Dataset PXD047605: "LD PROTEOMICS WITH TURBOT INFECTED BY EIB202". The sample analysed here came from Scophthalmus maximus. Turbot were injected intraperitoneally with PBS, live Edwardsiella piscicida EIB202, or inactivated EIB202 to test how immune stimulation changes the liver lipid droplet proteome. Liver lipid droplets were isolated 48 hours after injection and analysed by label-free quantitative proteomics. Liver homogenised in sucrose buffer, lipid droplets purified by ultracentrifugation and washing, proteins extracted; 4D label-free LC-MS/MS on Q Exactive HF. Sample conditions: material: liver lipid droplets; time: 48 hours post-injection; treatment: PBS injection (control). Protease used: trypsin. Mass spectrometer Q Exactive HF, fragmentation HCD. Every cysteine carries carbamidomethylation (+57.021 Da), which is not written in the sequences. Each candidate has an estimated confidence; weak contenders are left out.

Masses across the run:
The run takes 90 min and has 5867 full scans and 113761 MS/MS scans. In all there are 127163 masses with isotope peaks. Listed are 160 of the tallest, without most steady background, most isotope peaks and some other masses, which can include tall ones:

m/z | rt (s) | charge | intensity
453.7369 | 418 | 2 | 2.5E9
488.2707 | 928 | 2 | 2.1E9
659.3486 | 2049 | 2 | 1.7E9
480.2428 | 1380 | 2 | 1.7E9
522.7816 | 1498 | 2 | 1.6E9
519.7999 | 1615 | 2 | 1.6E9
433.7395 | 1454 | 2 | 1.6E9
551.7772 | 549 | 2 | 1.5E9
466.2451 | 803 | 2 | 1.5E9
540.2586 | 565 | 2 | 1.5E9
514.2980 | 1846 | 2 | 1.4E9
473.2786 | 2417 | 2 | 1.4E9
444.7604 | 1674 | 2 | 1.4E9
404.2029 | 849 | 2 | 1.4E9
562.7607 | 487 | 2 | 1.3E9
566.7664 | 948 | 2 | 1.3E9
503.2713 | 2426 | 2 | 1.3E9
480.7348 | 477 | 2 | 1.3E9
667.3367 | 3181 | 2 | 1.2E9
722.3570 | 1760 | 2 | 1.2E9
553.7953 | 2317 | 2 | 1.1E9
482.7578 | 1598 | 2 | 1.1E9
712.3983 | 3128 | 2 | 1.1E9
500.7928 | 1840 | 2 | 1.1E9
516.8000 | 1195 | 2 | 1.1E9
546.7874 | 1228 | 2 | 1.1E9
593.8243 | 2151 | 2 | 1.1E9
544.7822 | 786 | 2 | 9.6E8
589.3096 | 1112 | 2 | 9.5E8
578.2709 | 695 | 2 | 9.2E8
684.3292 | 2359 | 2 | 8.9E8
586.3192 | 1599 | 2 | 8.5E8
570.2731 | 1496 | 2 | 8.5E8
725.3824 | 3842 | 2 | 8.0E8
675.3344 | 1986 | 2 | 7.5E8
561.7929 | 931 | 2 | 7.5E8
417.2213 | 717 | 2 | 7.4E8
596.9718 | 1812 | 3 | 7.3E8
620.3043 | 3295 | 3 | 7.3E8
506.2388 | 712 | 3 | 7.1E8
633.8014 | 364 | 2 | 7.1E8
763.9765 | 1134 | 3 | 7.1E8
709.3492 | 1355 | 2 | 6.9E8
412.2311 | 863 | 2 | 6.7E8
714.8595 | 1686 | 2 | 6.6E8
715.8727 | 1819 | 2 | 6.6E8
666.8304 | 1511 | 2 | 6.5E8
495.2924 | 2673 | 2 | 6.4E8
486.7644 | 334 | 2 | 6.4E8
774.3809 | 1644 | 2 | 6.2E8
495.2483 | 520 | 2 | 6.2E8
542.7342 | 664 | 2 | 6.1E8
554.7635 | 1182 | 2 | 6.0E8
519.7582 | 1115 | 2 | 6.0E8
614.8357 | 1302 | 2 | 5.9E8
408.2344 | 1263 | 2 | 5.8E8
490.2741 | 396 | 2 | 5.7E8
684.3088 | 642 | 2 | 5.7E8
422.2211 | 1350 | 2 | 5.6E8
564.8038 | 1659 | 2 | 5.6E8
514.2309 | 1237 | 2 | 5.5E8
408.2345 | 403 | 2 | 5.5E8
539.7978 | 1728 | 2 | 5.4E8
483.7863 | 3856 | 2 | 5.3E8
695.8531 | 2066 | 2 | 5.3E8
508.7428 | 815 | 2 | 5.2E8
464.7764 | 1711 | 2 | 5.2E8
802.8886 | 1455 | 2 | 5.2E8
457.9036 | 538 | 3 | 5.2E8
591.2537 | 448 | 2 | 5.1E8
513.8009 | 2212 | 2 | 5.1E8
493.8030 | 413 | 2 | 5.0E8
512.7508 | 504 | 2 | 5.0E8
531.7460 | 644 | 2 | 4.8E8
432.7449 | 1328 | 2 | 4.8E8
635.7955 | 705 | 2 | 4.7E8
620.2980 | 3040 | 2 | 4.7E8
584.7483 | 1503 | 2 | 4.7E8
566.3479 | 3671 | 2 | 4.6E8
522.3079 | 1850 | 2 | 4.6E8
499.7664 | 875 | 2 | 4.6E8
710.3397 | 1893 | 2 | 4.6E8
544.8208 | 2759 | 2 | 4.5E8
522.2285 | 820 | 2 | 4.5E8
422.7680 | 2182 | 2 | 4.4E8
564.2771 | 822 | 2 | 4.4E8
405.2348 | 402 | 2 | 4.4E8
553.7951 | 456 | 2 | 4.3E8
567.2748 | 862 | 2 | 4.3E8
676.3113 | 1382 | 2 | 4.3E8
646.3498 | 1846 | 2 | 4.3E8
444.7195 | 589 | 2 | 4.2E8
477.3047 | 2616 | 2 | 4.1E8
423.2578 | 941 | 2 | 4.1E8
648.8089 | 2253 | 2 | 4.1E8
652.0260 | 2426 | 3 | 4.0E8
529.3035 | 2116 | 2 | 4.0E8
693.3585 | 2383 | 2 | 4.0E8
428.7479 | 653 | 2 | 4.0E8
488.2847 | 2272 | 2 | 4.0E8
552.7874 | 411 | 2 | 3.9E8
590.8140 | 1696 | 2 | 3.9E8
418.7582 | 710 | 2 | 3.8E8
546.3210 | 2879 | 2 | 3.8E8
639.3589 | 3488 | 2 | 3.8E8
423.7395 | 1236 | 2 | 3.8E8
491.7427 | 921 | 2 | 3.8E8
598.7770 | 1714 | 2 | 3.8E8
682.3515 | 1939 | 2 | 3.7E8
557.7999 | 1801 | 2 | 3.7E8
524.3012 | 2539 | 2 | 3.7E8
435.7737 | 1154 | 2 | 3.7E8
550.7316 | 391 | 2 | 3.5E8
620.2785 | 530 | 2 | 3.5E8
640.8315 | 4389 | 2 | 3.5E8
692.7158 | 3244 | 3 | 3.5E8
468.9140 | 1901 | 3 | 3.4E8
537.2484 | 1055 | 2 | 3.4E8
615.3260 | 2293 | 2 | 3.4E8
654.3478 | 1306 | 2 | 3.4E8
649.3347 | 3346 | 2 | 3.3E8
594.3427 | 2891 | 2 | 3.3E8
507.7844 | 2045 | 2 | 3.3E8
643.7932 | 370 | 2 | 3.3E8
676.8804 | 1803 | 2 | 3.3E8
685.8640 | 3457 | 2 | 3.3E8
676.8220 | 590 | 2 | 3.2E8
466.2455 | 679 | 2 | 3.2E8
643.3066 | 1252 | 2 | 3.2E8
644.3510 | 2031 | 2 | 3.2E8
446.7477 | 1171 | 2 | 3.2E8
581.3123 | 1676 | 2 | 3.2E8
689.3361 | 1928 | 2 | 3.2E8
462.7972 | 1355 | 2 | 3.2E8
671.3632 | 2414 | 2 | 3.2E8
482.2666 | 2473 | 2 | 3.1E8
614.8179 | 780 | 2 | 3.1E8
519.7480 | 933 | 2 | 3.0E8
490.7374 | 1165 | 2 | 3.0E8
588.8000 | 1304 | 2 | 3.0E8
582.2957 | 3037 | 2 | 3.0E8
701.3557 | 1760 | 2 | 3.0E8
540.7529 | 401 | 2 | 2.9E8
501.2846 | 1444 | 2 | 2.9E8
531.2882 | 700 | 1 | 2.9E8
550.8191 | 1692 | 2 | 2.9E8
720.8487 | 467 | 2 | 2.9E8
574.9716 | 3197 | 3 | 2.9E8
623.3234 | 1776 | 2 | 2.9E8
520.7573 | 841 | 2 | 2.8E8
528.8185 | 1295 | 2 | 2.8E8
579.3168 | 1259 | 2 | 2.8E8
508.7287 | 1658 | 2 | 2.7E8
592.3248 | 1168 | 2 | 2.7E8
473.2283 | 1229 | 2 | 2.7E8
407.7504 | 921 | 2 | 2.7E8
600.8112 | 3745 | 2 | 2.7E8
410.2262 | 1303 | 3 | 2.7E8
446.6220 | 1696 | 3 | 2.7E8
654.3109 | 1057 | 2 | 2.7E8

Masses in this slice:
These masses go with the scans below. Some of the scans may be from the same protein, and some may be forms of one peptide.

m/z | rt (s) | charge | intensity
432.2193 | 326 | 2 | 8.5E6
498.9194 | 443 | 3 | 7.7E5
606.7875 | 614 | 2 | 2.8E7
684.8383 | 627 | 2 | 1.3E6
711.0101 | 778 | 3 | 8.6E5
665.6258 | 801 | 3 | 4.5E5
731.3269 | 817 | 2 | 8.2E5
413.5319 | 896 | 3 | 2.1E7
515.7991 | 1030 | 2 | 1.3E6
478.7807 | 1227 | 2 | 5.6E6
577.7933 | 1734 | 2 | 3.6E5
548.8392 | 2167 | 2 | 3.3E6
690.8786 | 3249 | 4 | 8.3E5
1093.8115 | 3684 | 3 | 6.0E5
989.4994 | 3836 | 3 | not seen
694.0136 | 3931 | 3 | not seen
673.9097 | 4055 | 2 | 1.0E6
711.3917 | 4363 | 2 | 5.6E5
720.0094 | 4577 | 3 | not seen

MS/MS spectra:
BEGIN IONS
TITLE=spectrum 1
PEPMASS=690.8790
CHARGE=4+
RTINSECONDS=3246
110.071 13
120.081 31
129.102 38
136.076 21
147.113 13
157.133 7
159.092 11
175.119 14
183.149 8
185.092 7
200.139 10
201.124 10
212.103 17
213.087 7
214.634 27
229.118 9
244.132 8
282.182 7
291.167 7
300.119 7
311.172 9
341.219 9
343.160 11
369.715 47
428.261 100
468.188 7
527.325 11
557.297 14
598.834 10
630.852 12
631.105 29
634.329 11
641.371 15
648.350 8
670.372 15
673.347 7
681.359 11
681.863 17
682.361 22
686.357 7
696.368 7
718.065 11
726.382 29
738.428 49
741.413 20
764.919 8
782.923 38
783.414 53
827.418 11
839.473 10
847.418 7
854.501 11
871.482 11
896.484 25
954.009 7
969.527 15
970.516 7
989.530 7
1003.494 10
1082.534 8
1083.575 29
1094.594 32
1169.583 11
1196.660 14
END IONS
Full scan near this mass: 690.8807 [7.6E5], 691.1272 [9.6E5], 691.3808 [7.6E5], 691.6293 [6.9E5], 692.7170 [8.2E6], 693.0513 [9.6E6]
Call: AKEEVLALDNILNDKPASTPNVPGVR, 99%
From: Kinesin motor domain-containing protein (LOC118310583, A0A8D3DPY6)
Assigned peaks:
ion	m/z
y1	175.12
b2	200.14
internal-EV-CO	201.12
internal-PN	212.10
y4++	214.63
internal-EV	229.12
b3-H2O	311.17
internal-NIL	341.22
internal-LDN	343.16
y7++	369.72
y4	428.26
y5	527.33
b5	557.30
b11++	598.83
y6	641.37
b6	670.37
y14++	726.38
y7	738.43
b7	741.41
y15++	782.92
y8	839.47
b8	854.50
y17++	896.48
y18++	954.01
b9	969.53
b10	1083.58
y11	1094.59
b11	1196.66

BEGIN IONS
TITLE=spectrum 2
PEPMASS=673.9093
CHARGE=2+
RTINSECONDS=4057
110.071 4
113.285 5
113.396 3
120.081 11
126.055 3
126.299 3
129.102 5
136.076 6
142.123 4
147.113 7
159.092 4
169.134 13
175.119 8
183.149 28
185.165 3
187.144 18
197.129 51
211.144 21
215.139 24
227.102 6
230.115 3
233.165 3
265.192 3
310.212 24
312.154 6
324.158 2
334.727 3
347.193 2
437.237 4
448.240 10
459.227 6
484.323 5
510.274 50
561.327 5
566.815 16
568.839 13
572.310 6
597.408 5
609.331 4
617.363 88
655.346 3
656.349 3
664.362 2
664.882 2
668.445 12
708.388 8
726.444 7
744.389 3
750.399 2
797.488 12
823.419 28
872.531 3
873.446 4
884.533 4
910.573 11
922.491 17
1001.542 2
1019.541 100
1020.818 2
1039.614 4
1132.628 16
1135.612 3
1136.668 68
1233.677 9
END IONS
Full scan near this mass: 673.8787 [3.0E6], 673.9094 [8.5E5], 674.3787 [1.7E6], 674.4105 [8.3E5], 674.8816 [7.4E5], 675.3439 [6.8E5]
Call: LPPELAELPLVR, 99%
From: Calponin-homology (CH) domain-containing protein (lrch3, A0A8D3DE61)
Assigned peaks:
ion	m/z
y1	175.12
a2	183.15
b2	211.14
internal-PLV	310.21
b4	437.24
y4	484.32
y10++	568.84
y5	597.41
y11++	617.36
y6	726.44
b7	750.40
y7	797.49
y8	910.57
y9	1039.61
y10	1136.67
Another precursor seems to contribute: ITLPVDFITAEK/2 at m/z 673.88, with y1 147.11, b2 215.14, y3 347.19, y4 448.24, y5 561.33, y6 708.39, y7 823.42, y8 922.49, y9 1019.54, y10 1132.63, y11 1233.68

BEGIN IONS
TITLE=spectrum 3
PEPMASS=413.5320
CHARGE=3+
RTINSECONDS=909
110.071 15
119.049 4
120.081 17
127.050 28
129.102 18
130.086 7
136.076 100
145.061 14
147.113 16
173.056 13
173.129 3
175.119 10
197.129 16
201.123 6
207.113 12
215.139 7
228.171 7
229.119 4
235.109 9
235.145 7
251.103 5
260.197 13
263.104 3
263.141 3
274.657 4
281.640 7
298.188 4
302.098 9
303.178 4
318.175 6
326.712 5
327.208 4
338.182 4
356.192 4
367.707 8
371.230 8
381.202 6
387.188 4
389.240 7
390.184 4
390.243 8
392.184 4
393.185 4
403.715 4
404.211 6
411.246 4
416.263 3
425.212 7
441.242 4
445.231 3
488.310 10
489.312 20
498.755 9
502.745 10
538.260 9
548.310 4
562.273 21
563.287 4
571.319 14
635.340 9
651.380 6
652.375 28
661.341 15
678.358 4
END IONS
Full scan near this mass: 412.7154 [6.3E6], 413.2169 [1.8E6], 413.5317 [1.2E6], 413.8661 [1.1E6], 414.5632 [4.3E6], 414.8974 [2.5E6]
Call: YADDIVHSYR, 99%
From: Putative desmocollin-1-like (F2P81_000549, A0A2U9BJS2)
Assigned peaks:
ion	m/z
immonium H	110.07
immonium Y	136.08
y1	175.12
a2	207.11
b2	235.11
y4++	281.64
internal-ADD	302.10
y2	338.18
y3	425.21
y7++	445.23
y8++	502.75
y9++	538.26
y4	562.27
y5	661.34

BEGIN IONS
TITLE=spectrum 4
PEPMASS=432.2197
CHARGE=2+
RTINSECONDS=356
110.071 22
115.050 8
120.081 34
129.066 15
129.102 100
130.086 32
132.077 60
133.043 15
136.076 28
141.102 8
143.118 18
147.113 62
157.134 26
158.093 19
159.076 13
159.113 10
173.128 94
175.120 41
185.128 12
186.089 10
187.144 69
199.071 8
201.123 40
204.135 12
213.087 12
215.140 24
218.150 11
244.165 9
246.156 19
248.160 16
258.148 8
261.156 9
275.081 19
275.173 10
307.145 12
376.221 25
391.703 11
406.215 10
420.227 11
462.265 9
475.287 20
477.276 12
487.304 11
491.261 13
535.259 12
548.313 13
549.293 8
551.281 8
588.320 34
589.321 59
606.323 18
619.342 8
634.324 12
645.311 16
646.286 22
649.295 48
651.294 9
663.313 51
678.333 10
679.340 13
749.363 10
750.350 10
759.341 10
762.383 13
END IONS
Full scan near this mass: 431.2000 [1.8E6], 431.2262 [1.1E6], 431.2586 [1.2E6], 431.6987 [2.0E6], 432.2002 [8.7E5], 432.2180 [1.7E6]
Call: TVQECVK, 90%; or TLAEACAK, 5%
Different peptides fit this precursor.
Assigned peaks (first sequence):
ion	m/z
y1-H2O	129.10
y1-NH3	130.09
immonium C(cam)	133.04
y1	147.11
a2	173.13
b2	201.12
y3	406.22
y4	535.26
y5-H2O	645.31
y5-NH3	646.29
y5	663.31
y6	762.38

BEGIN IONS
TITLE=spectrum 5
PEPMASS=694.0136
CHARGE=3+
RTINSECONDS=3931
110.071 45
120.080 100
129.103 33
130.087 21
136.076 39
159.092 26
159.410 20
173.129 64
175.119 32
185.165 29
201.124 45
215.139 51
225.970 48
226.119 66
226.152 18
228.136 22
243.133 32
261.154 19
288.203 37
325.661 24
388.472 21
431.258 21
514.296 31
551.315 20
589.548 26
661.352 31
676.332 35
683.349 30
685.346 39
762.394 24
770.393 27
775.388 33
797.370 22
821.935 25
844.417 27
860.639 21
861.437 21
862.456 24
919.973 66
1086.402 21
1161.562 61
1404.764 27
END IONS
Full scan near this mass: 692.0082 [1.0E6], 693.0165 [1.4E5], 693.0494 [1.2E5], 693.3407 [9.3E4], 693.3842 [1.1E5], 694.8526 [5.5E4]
Call: no peptide assigned

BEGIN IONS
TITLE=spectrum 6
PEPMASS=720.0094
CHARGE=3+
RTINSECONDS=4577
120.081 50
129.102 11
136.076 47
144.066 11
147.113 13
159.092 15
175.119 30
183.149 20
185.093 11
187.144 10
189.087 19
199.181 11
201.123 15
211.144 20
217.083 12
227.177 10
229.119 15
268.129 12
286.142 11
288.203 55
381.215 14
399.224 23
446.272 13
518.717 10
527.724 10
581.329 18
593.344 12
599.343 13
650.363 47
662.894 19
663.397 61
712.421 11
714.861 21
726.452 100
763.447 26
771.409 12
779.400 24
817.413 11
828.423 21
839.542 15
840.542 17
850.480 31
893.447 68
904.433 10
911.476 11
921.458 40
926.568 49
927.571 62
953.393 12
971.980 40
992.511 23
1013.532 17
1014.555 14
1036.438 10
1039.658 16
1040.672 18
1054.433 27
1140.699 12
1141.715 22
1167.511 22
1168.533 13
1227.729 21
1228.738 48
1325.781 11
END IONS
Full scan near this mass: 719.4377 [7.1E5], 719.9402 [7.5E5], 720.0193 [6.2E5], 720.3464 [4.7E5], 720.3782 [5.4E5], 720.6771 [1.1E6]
Call: none found
Part of the spectrum fits: IPSTLSIPLIDLR/2 at m/z 719.44, with y1 175.12, b2 211.14, y2 288.20, b4 399.22, b6 599.34, b7 712.42, y6 726.45, y8 926.57, y10 1140.70, y11 1227.73

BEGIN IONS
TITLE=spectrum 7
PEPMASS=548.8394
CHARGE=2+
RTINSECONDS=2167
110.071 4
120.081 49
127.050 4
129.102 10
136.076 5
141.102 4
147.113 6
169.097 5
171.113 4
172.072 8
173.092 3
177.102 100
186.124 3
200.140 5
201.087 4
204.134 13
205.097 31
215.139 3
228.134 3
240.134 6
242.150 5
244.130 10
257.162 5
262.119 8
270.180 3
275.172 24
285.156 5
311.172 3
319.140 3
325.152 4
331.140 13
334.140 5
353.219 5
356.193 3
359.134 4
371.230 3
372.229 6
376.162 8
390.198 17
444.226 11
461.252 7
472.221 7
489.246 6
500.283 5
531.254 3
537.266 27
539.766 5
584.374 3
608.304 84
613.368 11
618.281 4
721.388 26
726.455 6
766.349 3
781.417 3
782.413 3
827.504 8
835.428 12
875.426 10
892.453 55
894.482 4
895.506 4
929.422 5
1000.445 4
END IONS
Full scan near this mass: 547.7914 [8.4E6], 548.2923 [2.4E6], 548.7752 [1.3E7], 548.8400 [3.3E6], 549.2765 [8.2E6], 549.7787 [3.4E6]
Call: LKELIGAPAGK, 90%
From: Argininosuccinate lyase (asl, A0A8D3DG92)
Assigned peaks:
ion	m/z
y1-H2O	129.10
y1	147.11
y2-H2O	186.12
y2	204.13
y3-H2O	257.16
y3	275.17
b3-H2O	353.22
b3	371.23
y4	372.23
y6	500.28
y7	613.37
y8	726.46
Another precursor seems to contribute: GFGNIAFDAGK/2 at m/z 548.77, with b2 205.10, b3 262.12, b4 376.16, y4 390.20, b5 489.25, y5 537.27, y6 608.30, y7 721.39, y8 835.43, y9 892.45

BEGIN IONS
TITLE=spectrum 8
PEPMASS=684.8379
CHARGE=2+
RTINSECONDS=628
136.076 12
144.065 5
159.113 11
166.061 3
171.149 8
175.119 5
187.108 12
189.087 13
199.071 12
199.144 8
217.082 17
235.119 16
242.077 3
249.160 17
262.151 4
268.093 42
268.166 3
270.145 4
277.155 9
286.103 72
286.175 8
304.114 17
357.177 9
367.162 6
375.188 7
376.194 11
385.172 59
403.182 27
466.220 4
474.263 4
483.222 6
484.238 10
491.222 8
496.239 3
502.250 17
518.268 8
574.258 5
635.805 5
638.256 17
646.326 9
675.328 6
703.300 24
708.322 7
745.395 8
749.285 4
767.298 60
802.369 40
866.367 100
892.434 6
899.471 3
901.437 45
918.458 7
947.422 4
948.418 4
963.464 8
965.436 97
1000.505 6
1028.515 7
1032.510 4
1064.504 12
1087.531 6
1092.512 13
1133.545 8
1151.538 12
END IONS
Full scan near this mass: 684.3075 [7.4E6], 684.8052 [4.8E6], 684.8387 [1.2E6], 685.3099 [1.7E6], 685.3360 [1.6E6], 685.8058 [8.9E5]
Call: YLEAM[+15.9949]VQSQQR, 90%
From: Sorting nexin-1 (SMAX5B_005663, A0A2U9BBQ8)
Assigned peaks:
ion	m/z
immonium Y	136.08
y1	175.12
a2	249.16
b2	277.16
y4	518.27
y5	646.33
y6	745.40
y7	892.43
y8-CH4SO	899.47
y8	963.46
y9-CH4SO	1028.52
y9	1092.51
Another precursor seems to contribute: DTSVVVEM[+15.9949]DNSR/2 at m/z 684.31, with b2 217.08, y2 262.15, b3 304.11, y3 376.19, b4 403.18, y4 491.22, b5 502.25, y5 638.26, y6 767.30, y7 866.37, y8 965.44, y9 1064.50, y10 1151.54

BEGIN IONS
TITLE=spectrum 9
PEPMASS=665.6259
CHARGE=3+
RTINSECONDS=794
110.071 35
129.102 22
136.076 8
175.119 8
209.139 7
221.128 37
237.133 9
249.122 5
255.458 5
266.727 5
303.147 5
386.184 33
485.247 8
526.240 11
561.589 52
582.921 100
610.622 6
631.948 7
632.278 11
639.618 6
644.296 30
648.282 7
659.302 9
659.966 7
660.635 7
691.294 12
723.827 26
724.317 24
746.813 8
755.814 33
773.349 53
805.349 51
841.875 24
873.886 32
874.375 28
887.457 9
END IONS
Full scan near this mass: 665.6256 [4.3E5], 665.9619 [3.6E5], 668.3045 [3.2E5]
Call: TFHVESNEEREEWM[+15.9949]R, 90%
From: a variant or close relative of Non-specific serine/threonine protein kinase (F2P81_017511, A0A6A4SFX8)
Assigned peaks:
ion	m/z
immonium H	110.07
y1	175.12
a2	221.13
b2	249.12
b3	386.18
b4	485.25
y7++	526.24
y13+++	582.92
y14+++	631.95
y14+++ M+1	632.28
p-CH4SO+++	644.30
y10++	691.29
y11-H2O++	746.81
y11++	755.81
y12-CH4SO++	773.35
y12++	805.35
y13-CH4SO++	841.88
y13++	873.89

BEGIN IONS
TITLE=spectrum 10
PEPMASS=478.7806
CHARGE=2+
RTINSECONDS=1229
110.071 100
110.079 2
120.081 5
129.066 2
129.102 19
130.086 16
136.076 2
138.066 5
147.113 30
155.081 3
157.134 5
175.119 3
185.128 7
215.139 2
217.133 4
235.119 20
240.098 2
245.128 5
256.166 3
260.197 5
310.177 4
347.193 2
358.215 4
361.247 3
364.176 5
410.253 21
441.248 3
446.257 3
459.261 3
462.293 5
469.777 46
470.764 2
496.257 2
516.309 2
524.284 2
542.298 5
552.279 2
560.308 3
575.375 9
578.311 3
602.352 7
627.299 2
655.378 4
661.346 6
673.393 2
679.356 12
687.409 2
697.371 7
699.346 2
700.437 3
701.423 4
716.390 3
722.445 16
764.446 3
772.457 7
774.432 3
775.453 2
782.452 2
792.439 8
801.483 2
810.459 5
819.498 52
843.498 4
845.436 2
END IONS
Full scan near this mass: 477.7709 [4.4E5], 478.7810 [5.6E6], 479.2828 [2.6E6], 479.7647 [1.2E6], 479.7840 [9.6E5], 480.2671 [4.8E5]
Call: HPFLTTLK, 99%
From: Non-specific serine/threonine protein kinase (F2P81_017511, A0A6A4SFX8)
Assigned peaks:
ion	m/z
immonium H	110.07
immonium F	120.08
y1-H2O	129.10
y1-NH3	130.09
y1	147.11
internal-LT	215.14
internal-PF-CO	217.13
b2	235.12
internal-PF	245.13
y2	260.20
internal-PFL	358.22
y3	361.25
b3-H2O	364.18
y7++	410.25
internal-PFLT	459.26
y4	462.29
p-H2O++	469.78
internal-PFLTT	560.31
y5	575.38
b5-H2O	578.31
internal-PFLTTL	673.39
b6-H2O	679.36
b6	697.37
y6	722.45
a7	782.45
b7-H2O	792.44
y7-H2O	801.48
b7	810.46
y7	819.50
Another precursor seems to contribute: LAAVGVVAEK/2 at m/z 478.79, with b2 185.13, b3 256.17, y3 347.19, y6 602.35, y7 701.42, y8 772.46, y9 843.50

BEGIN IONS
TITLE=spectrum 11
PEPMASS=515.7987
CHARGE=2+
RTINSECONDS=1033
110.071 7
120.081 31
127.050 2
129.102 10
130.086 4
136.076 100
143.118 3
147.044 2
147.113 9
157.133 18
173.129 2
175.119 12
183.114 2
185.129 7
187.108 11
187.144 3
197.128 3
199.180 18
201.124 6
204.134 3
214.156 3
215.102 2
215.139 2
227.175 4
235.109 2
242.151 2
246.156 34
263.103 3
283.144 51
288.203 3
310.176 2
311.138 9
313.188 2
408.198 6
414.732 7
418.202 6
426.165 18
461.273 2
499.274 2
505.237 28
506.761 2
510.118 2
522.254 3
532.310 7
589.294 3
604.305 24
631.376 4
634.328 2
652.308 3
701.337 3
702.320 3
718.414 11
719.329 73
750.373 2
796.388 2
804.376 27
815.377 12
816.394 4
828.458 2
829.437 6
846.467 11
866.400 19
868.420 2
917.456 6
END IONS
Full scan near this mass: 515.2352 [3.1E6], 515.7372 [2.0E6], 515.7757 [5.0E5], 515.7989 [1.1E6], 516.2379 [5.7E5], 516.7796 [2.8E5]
Call: AIQSVANSLK, 90%
From: a variant or close relative of Non-specific serine/threonine protein kinase (F2P81_017511, A0A6A4SFX8)
Assigned peaks:
ion	m/z
y1-H2O	129.10
y1-NH3	130.09
y1	147.11
a2	157.13
b2	185.13
b3	313.19
y8-H2O++	414.73
y4	461.27
y5	532.31
y6	631.38
y7	718.41
y8-H2O	828.46
y8-NH3	829.44
y8	846.47
Another precursor seems to contribute: YFDVSGDAR/2 at m/z 515.24, with y1 175.12, y2 246.16, b2 311.14, y4 418.20, b3 426.17, y5 505.24, y6 604.31, y7 719.33, y8 866.40

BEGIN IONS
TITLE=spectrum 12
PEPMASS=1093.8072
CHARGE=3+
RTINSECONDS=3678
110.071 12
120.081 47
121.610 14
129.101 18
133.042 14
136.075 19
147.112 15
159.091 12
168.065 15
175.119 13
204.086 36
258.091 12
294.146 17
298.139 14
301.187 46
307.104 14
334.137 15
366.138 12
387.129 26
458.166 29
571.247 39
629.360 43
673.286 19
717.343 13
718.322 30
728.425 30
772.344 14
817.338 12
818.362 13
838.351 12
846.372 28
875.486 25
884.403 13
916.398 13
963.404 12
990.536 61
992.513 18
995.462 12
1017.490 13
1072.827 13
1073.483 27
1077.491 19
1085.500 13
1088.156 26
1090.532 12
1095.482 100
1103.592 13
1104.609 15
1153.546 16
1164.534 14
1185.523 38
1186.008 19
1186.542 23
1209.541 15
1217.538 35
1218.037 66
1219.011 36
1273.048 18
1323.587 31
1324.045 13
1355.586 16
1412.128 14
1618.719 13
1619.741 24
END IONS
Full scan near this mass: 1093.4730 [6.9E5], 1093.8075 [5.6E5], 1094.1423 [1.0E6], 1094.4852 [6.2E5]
Call: FEGAGSAAGSVGCCSDFGDNDNLDFVNTLGPK picked at isotope +1, 45%; or FEGAGSAAGSVGCCSDFGDN[+0.9840]DNLDFVNTLGPK, 20%; or FEGAGSAAGSVGCCSDFGDNDN[+0.9840]LDFVNTLGPK, 20%
Either deamidation, or the instrument picked a heavier isotope.
From: Putative desmocollin-1-like (F2P81_000549, A0A2U9BJS2)
Assigned peaks (first sequence):
ion	m/z
immonium F	120.08
y1-H2O	129.10
immonium C(cam)	133.04
y1	147.11
y3	301.19
b3	334.14
y6	629.36
b8-H2O	673.29
y7	728.43
b10-H2O	817.34
y8	875.49
b11-H2O	916.40
y9	990.54
y10	1103.59

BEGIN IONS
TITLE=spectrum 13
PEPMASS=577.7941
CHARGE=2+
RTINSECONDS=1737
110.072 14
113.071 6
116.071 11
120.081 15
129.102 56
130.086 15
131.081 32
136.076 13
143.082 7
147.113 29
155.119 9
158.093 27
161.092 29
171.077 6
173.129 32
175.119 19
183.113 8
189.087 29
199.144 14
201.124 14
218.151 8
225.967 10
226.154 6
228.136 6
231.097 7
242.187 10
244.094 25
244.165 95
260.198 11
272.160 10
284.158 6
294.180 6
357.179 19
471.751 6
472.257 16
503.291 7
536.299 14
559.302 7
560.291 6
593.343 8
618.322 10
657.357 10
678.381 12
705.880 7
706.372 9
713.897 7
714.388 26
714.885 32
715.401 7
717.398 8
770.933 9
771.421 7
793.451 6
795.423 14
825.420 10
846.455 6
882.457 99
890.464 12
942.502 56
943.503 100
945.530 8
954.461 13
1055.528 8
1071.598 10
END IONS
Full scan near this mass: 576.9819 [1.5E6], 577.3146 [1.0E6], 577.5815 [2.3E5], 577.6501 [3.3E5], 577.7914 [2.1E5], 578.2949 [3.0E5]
Call: VTEM[+15.9949]MSSLLK, 85%
From: Kinesin motor domain-containing protein (LOC118310583, A0A8D3DPY6)
Assigned peaks:
ion	m/z
y1-H2O	129.10
y1-NH3	130.09
y1	147.11
a2	173.13
b2-H2O	183.11
b2	201.12
y2-H2O	242.19
y2	260.20
y6	678.38
y7	825.42
y8-CH4SO	890.46
y8	954.46
y9	1055.53

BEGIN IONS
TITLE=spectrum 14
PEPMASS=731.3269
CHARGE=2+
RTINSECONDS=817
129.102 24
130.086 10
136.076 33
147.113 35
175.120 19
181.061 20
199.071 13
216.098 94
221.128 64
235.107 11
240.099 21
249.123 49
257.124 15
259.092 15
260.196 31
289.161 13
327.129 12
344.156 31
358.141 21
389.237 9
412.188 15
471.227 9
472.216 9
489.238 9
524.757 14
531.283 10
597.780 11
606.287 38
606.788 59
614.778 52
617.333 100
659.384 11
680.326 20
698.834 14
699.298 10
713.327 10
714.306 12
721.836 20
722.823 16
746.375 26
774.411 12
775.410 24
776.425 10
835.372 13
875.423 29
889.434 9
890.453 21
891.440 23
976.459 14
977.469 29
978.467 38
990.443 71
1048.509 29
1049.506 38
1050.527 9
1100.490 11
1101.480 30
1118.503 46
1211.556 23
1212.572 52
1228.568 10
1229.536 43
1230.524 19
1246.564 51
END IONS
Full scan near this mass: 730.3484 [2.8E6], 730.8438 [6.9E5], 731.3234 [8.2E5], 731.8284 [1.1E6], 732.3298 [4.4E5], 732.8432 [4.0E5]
Call: SQQQDEEPMEIK, 99%
From: Non-specific serine/threonine protein kinase (F2P81_017511, A0A6A4SFX8)
Assigned peaks:
ion	m/z
y1-H2O	129.10
y1-NH3	130.09
y1	147.11
b2-NH3	199.07
b2	216.10
internal-QQ	257.12
internal-EE	259.09
y2	260.20
b3-NH3	327.13
b3	344.16
internal-EPM	358.14
y3	389.24
internal-PMEI	471.23
b4	472.22
y10-H2O++	614.78
y5	617.33
p-NH3++	722.82
y6	746.38
y7	875.42
y8	990.44
y9-H2O	1100.49
y9-NH3	1101.48
y9	1118.50
y10-NH3	1229.54
y10	1246.56

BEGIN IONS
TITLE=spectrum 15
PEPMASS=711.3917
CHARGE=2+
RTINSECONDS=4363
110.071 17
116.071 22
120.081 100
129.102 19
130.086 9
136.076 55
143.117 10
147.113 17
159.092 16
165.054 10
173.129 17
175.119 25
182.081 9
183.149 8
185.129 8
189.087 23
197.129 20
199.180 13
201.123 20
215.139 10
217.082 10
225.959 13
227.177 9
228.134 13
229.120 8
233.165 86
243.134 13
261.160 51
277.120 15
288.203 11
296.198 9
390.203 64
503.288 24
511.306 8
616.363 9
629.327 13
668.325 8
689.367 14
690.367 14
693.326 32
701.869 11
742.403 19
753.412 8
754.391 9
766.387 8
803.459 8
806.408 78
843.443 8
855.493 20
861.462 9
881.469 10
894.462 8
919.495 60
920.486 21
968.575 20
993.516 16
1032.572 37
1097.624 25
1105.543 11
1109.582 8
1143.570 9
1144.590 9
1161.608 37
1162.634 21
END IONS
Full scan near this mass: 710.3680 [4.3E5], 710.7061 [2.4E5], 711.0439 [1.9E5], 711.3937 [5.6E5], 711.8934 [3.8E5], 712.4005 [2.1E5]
Call: LFELILM[+15.9949]EEIR, 99%
From: Non-specific serine/threonine protein kinase (F2P81_017511, A0A6A4SFX8)
Assigned peaks:
ion	m/z
immonium F	120.08
y1	175.12
internal-LI-CO	199.18
internal-EL-CO	215.14
internal-LI	227.18
a2	233.17
internal-EL	243.13
b2	261.16
internal-FE	277.12
y2	288.20
b3	390.20
b4	503.29
b5	616.36
y5-CH4SO	629.33
y5	693.33
y6	806.41
y7-CH4SO	855.49
y7	919.50
y8-CH4SO	968.58
y8	1032.57
y9-CH4SO	1097.62
y9-NH3	1144.59
y9	1161.61

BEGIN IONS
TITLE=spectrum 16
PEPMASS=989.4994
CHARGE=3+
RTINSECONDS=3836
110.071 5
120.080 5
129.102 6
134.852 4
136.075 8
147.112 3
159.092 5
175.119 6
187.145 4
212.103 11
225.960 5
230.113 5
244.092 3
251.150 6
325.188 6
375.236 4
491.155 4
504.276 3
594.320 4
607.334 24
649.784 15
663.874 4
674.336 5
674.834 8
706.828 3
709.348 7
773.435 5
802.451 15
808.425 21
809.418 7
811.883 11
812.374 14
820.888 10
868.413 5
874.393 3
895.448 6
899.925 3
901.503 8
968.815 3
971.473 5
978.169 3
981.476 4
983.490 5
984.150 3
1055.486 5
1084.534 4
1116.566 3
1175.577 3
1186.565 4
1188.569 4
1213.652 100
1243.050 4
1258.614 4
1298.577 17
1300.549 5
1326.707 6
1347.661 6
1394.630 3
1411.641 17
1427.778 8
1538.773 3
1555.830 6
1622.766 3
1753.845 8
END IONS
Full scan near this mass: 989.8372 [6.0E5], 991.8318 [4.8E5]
Call: HLTELDVSCNEIQTLPSQVGQLESLR, 99%
From: Calponin-homology (CH) domain-containing protein (lrch3, A0A8D3DE61)
Assigned peaks:
ion	m/z
immonium H	110.07
y1	175.12
internal-QT-H2O	212.10
internal-QT	230.11
internal-NE	244.09
b2	251.15
y3	375.24
internal-SCNE	491.16
y4	504.28
b5	594.32
y11++	607.33
b11++	649.78
y12++	663.87
b6	709.35
y7	802.45
b7	808.43
b14-H2O++	811.88
b14-NH3++	812.37
b14++	820.89
b15-H2O++	868.41
b8	895.45
y8	901.50
p-H2O+++	983.49
b9	1055.49
b21++	1175.58
y11	1213.65
b11	1298.58
b12-NH3	1394.63
b12	1411.64
y13	1427.78
y14	1555.83
b14-H2O	1622.77
b15	1753.85

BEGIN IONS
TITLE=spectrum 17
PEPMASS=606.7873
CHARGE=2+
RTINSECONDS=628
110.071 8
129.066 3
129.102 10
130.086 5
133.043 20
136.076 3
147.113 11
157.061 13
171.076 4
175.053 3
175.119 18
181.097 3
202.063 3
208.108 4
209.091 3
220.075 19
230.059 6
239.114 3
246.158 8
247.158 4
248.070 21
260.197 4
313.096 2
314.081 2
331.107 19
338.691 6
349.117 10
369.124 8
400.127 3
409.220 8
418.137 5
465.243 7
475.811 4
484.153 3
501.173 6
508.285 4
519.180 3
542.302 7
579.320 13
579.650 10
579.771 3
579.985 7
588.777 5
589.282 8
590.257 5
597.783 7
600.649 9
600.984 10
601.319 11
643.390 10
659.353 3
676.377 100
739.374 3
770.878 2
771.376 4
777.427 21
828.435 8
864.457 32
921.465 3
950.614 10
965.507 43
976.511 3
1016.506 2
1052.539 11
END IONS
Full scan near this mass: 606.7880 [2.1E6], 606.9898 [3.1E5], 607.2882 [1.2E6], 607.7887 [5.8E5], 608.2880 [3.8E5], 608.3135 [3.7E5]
Call: unidentified

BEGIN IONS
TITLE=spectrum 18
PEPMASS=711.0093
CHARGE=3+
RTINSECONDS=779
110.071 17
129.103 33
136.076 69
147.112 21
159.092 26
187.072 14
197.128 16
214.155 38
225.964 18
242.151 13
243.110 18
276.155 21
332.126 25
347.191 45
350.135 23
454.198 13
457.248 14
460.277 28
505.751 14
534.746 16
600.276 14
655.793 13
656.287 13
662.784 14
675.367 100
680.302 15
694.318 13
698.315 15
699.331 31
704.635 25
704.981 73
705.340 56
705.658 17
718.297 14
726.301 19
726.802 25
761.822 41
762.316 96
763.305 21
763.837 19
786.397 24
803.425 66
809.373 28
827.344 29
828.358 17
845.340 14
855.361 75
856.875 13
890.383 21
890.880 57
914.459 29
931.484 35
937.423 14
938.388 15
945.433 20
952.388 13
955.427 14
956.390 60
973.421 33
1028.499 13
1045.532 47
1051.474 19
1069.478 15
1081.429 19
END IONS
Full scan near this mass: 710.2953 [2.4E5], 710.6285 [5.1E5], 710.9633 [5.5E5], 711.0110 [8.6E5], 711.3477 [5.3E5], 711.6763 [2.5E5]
Call: QLDDKDEEINQQSQLAEK, 99%
From: Kinesin motor domain-containing protein (LOC118310583, A0A8D3DPY6)
Assigned peaks:
ion	m/z
y1-H2O	129.10
y1	147.11
a2	214.16
b2	242.15
internal-NQ	243.11
y2	276.16
y3	347.19
b4-H2O	454.20
y8-H2O++	457.25
y4	460.28
b9-H2O++	534.75
b11-H2O++	655.79
b11-NH3++	656.29
y6	675.37
p-NH3+++	705.34
b13-NH3++	763.84
y7-NH3	786.40
y7	803.43
b7-NH3	827.34
y8-NH3	914.46
y8	931.48
y16++	945.43
b8-NH3	956.39
b8	973.42
y9-NH3	1028.50
y9	1045.53
b9-NH3	1069.48

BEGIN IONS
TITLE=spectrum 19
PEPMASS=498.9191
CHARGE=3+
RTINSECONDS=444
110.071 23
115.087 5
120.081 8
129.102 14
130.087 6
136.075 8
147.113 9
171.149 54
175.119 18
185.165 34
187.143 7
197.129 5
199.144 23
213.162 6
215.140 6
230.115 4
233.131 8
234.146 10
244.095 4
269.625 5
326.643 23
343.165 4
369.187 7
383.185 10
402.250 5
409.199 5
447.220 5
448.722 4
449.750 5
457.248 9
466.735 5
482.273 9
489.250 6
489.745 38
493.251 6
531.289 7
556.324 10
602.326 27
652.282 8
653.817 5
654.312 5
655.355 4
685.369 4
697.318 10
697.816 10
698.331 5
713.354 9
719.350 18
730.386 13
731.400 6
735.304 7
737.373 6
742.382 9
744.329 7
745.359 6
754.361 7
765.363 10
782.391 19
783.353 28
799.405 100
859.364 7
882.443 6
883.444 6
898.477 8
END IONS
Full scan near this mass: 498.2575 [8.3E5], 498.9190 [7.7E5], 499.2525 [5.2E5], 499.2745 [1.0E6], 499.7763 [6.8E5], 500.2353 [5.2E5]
Call: RDHENLQAELNR, 99%
From: Kinesin motor domain-containing protein (LOC118310583, A0A8D3DPY6)
Assigned peaks:
ion	m/z
immonium H	110.07
y1	175.12
b4++	269.63
b5++	326.64
b6++	383.19
y3	402.25
b3	409.20
b7++	447.22
p-NH3+++	493.25
y4	531.29
y5	602.33
b5	652.28
y6-NH3	713.35
y6	730.39
a6	737.37
b6	765.36

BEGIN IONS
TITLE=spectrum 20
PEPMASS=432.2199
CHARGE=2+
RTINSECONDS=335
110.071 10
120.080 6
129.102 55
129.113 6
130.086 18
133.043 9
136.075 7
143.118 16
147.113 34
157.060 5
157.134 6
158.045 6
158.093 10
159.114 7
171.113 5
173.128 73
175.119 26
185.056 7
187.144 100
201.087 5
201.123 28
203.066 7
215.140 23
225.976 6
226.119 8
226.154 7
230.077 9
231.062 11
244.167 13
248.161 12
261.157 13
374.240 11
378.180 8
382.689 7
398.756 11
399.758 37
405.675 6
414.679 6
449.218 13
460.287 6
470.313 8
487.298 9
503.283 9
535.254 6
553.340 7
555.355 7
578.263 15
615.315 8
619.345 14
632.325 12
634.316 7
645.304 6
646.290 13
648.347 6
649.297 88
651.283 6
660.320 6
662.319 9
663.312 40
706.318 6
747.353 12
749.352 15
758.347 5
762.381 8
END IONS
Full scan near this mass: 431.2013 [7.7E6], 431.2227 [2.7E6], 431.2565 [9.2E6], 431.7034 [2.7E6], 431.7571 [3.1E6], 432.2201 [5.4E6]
Call: TLAEACAK, 99%
From: Putative desmocollin-1-like (F2P81_000549, A0A2U9BJS2)
Assigned peaks:
ion	m/z
y1-H2O	129.10
y1-NH3	130.09
immonium C(cam)	133.04
y1	147.11
a2	187.14
y2-NH3	201.12
b2	215.14
y3	378.18
y4	449.22
y5	578.26
b6	646.29
y6	649.30
y7	762.38

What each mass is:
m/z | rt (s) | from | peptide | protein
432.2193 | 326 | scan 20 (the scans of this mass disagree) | TLAEACAK | Putative desmocollin-1-like (A0A2U9BJS2)
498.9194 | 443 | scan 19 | RDHENLQAELNR | Kinesin motor domain-containing protein (A0A8D3DPY6)
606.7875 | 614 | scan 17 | unlabelled | -
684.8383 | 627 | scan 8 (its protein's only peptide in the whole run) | YLEAM[+15.9949]VQSQQR | Sorting nexin-1 (A0A2U9BBQ8) (rests on one peptide)
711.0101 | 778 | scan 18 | QLDDKDEEINQQSQLAEK | Kinesin motor domain-containing protein (A0A8D3DPY6)
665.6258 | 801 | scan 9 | TFHVESNEEREEWM[+15.9949]R | a variant or close relative of Non-specific serine/threonine protein kinase (A0A6A4SFX8)
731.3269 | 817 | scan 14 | SQQQDEEPMEIK | Non-specific serine/threonine protein kinase (A0A6A4SFX8)
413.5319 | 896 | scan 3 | YADDIVHSYR | Putative desmocollin-1-like (A0A2U9BJS2)
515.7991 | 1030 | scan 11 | AIQSVANSLK | a variant or close relative of Non-specific serine/threonine protein kinase (A0A6A4SFX8)
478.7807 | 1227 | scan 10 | HPFLTTLK | Non-specific serine/threonine protein kinase (A0A6A4SFX8)
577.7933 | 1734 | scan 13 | VTEM[+15.9949]MSSLLK | Kinesin motor domain-containing protein (A0A8D3DPY6)
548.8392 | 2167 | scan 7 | LKELIGAPAGK | asl
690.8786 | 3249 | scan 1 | AKEEVLALDNILNDKPASTPNVPGVR | Kinesin motor domain-containing protein (A0A8D3DPY6)
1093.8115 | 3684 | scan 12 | FEGAGSAAGSVGCCSDFGDNDNLDFVNTLGPK picked at isotope +1 (uncertain) | Putative desmocollin-1-like (A0A2U9BJS2)
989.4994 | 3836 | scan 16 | HLTELDVSCNEIQTLPSQVGQLESLR | lrch3
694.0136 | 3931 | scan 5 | unlabelled | -
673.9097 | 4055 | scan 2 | LPPELAELPLVR | lrch3
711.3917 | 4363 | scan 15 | LFELILM[+15.9949]EEIR | Non-specific serine/threonine protein kinase (A0A6A4SFX8)
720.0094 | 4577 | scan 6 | unlabelled | -

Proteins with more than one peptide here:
- Scans 1, 13, 18 and 19: 4 peptides of Kinesin motor domain-containing protein (LOC118310583, A0A8D3DPY6). These scans cover residues 385-410, 429-446, 463-474 and 549-558 of its 1039 residues.
- Scans 2 and 16: 2 peptides of Calponin-homology (CH) domain-containing protein (lrch3, A0A8D3DE61). These scans cover residues 172-197 and 209-220 of its 729 residues.
- Scans 3, 12 and 20: 3 peptides of Putative desmocollin-1-like (F2P81_000549, A0A2U9BJS2). These scans cover residues 835-876 and 879-886 of its 887 residues.
- Scans 9, 10, 11, 14 and 15: 5 peptides of Non-specific serine/threonine protein kinase (F2P81_017511, A0A6A4SFX8) or of its close relatives.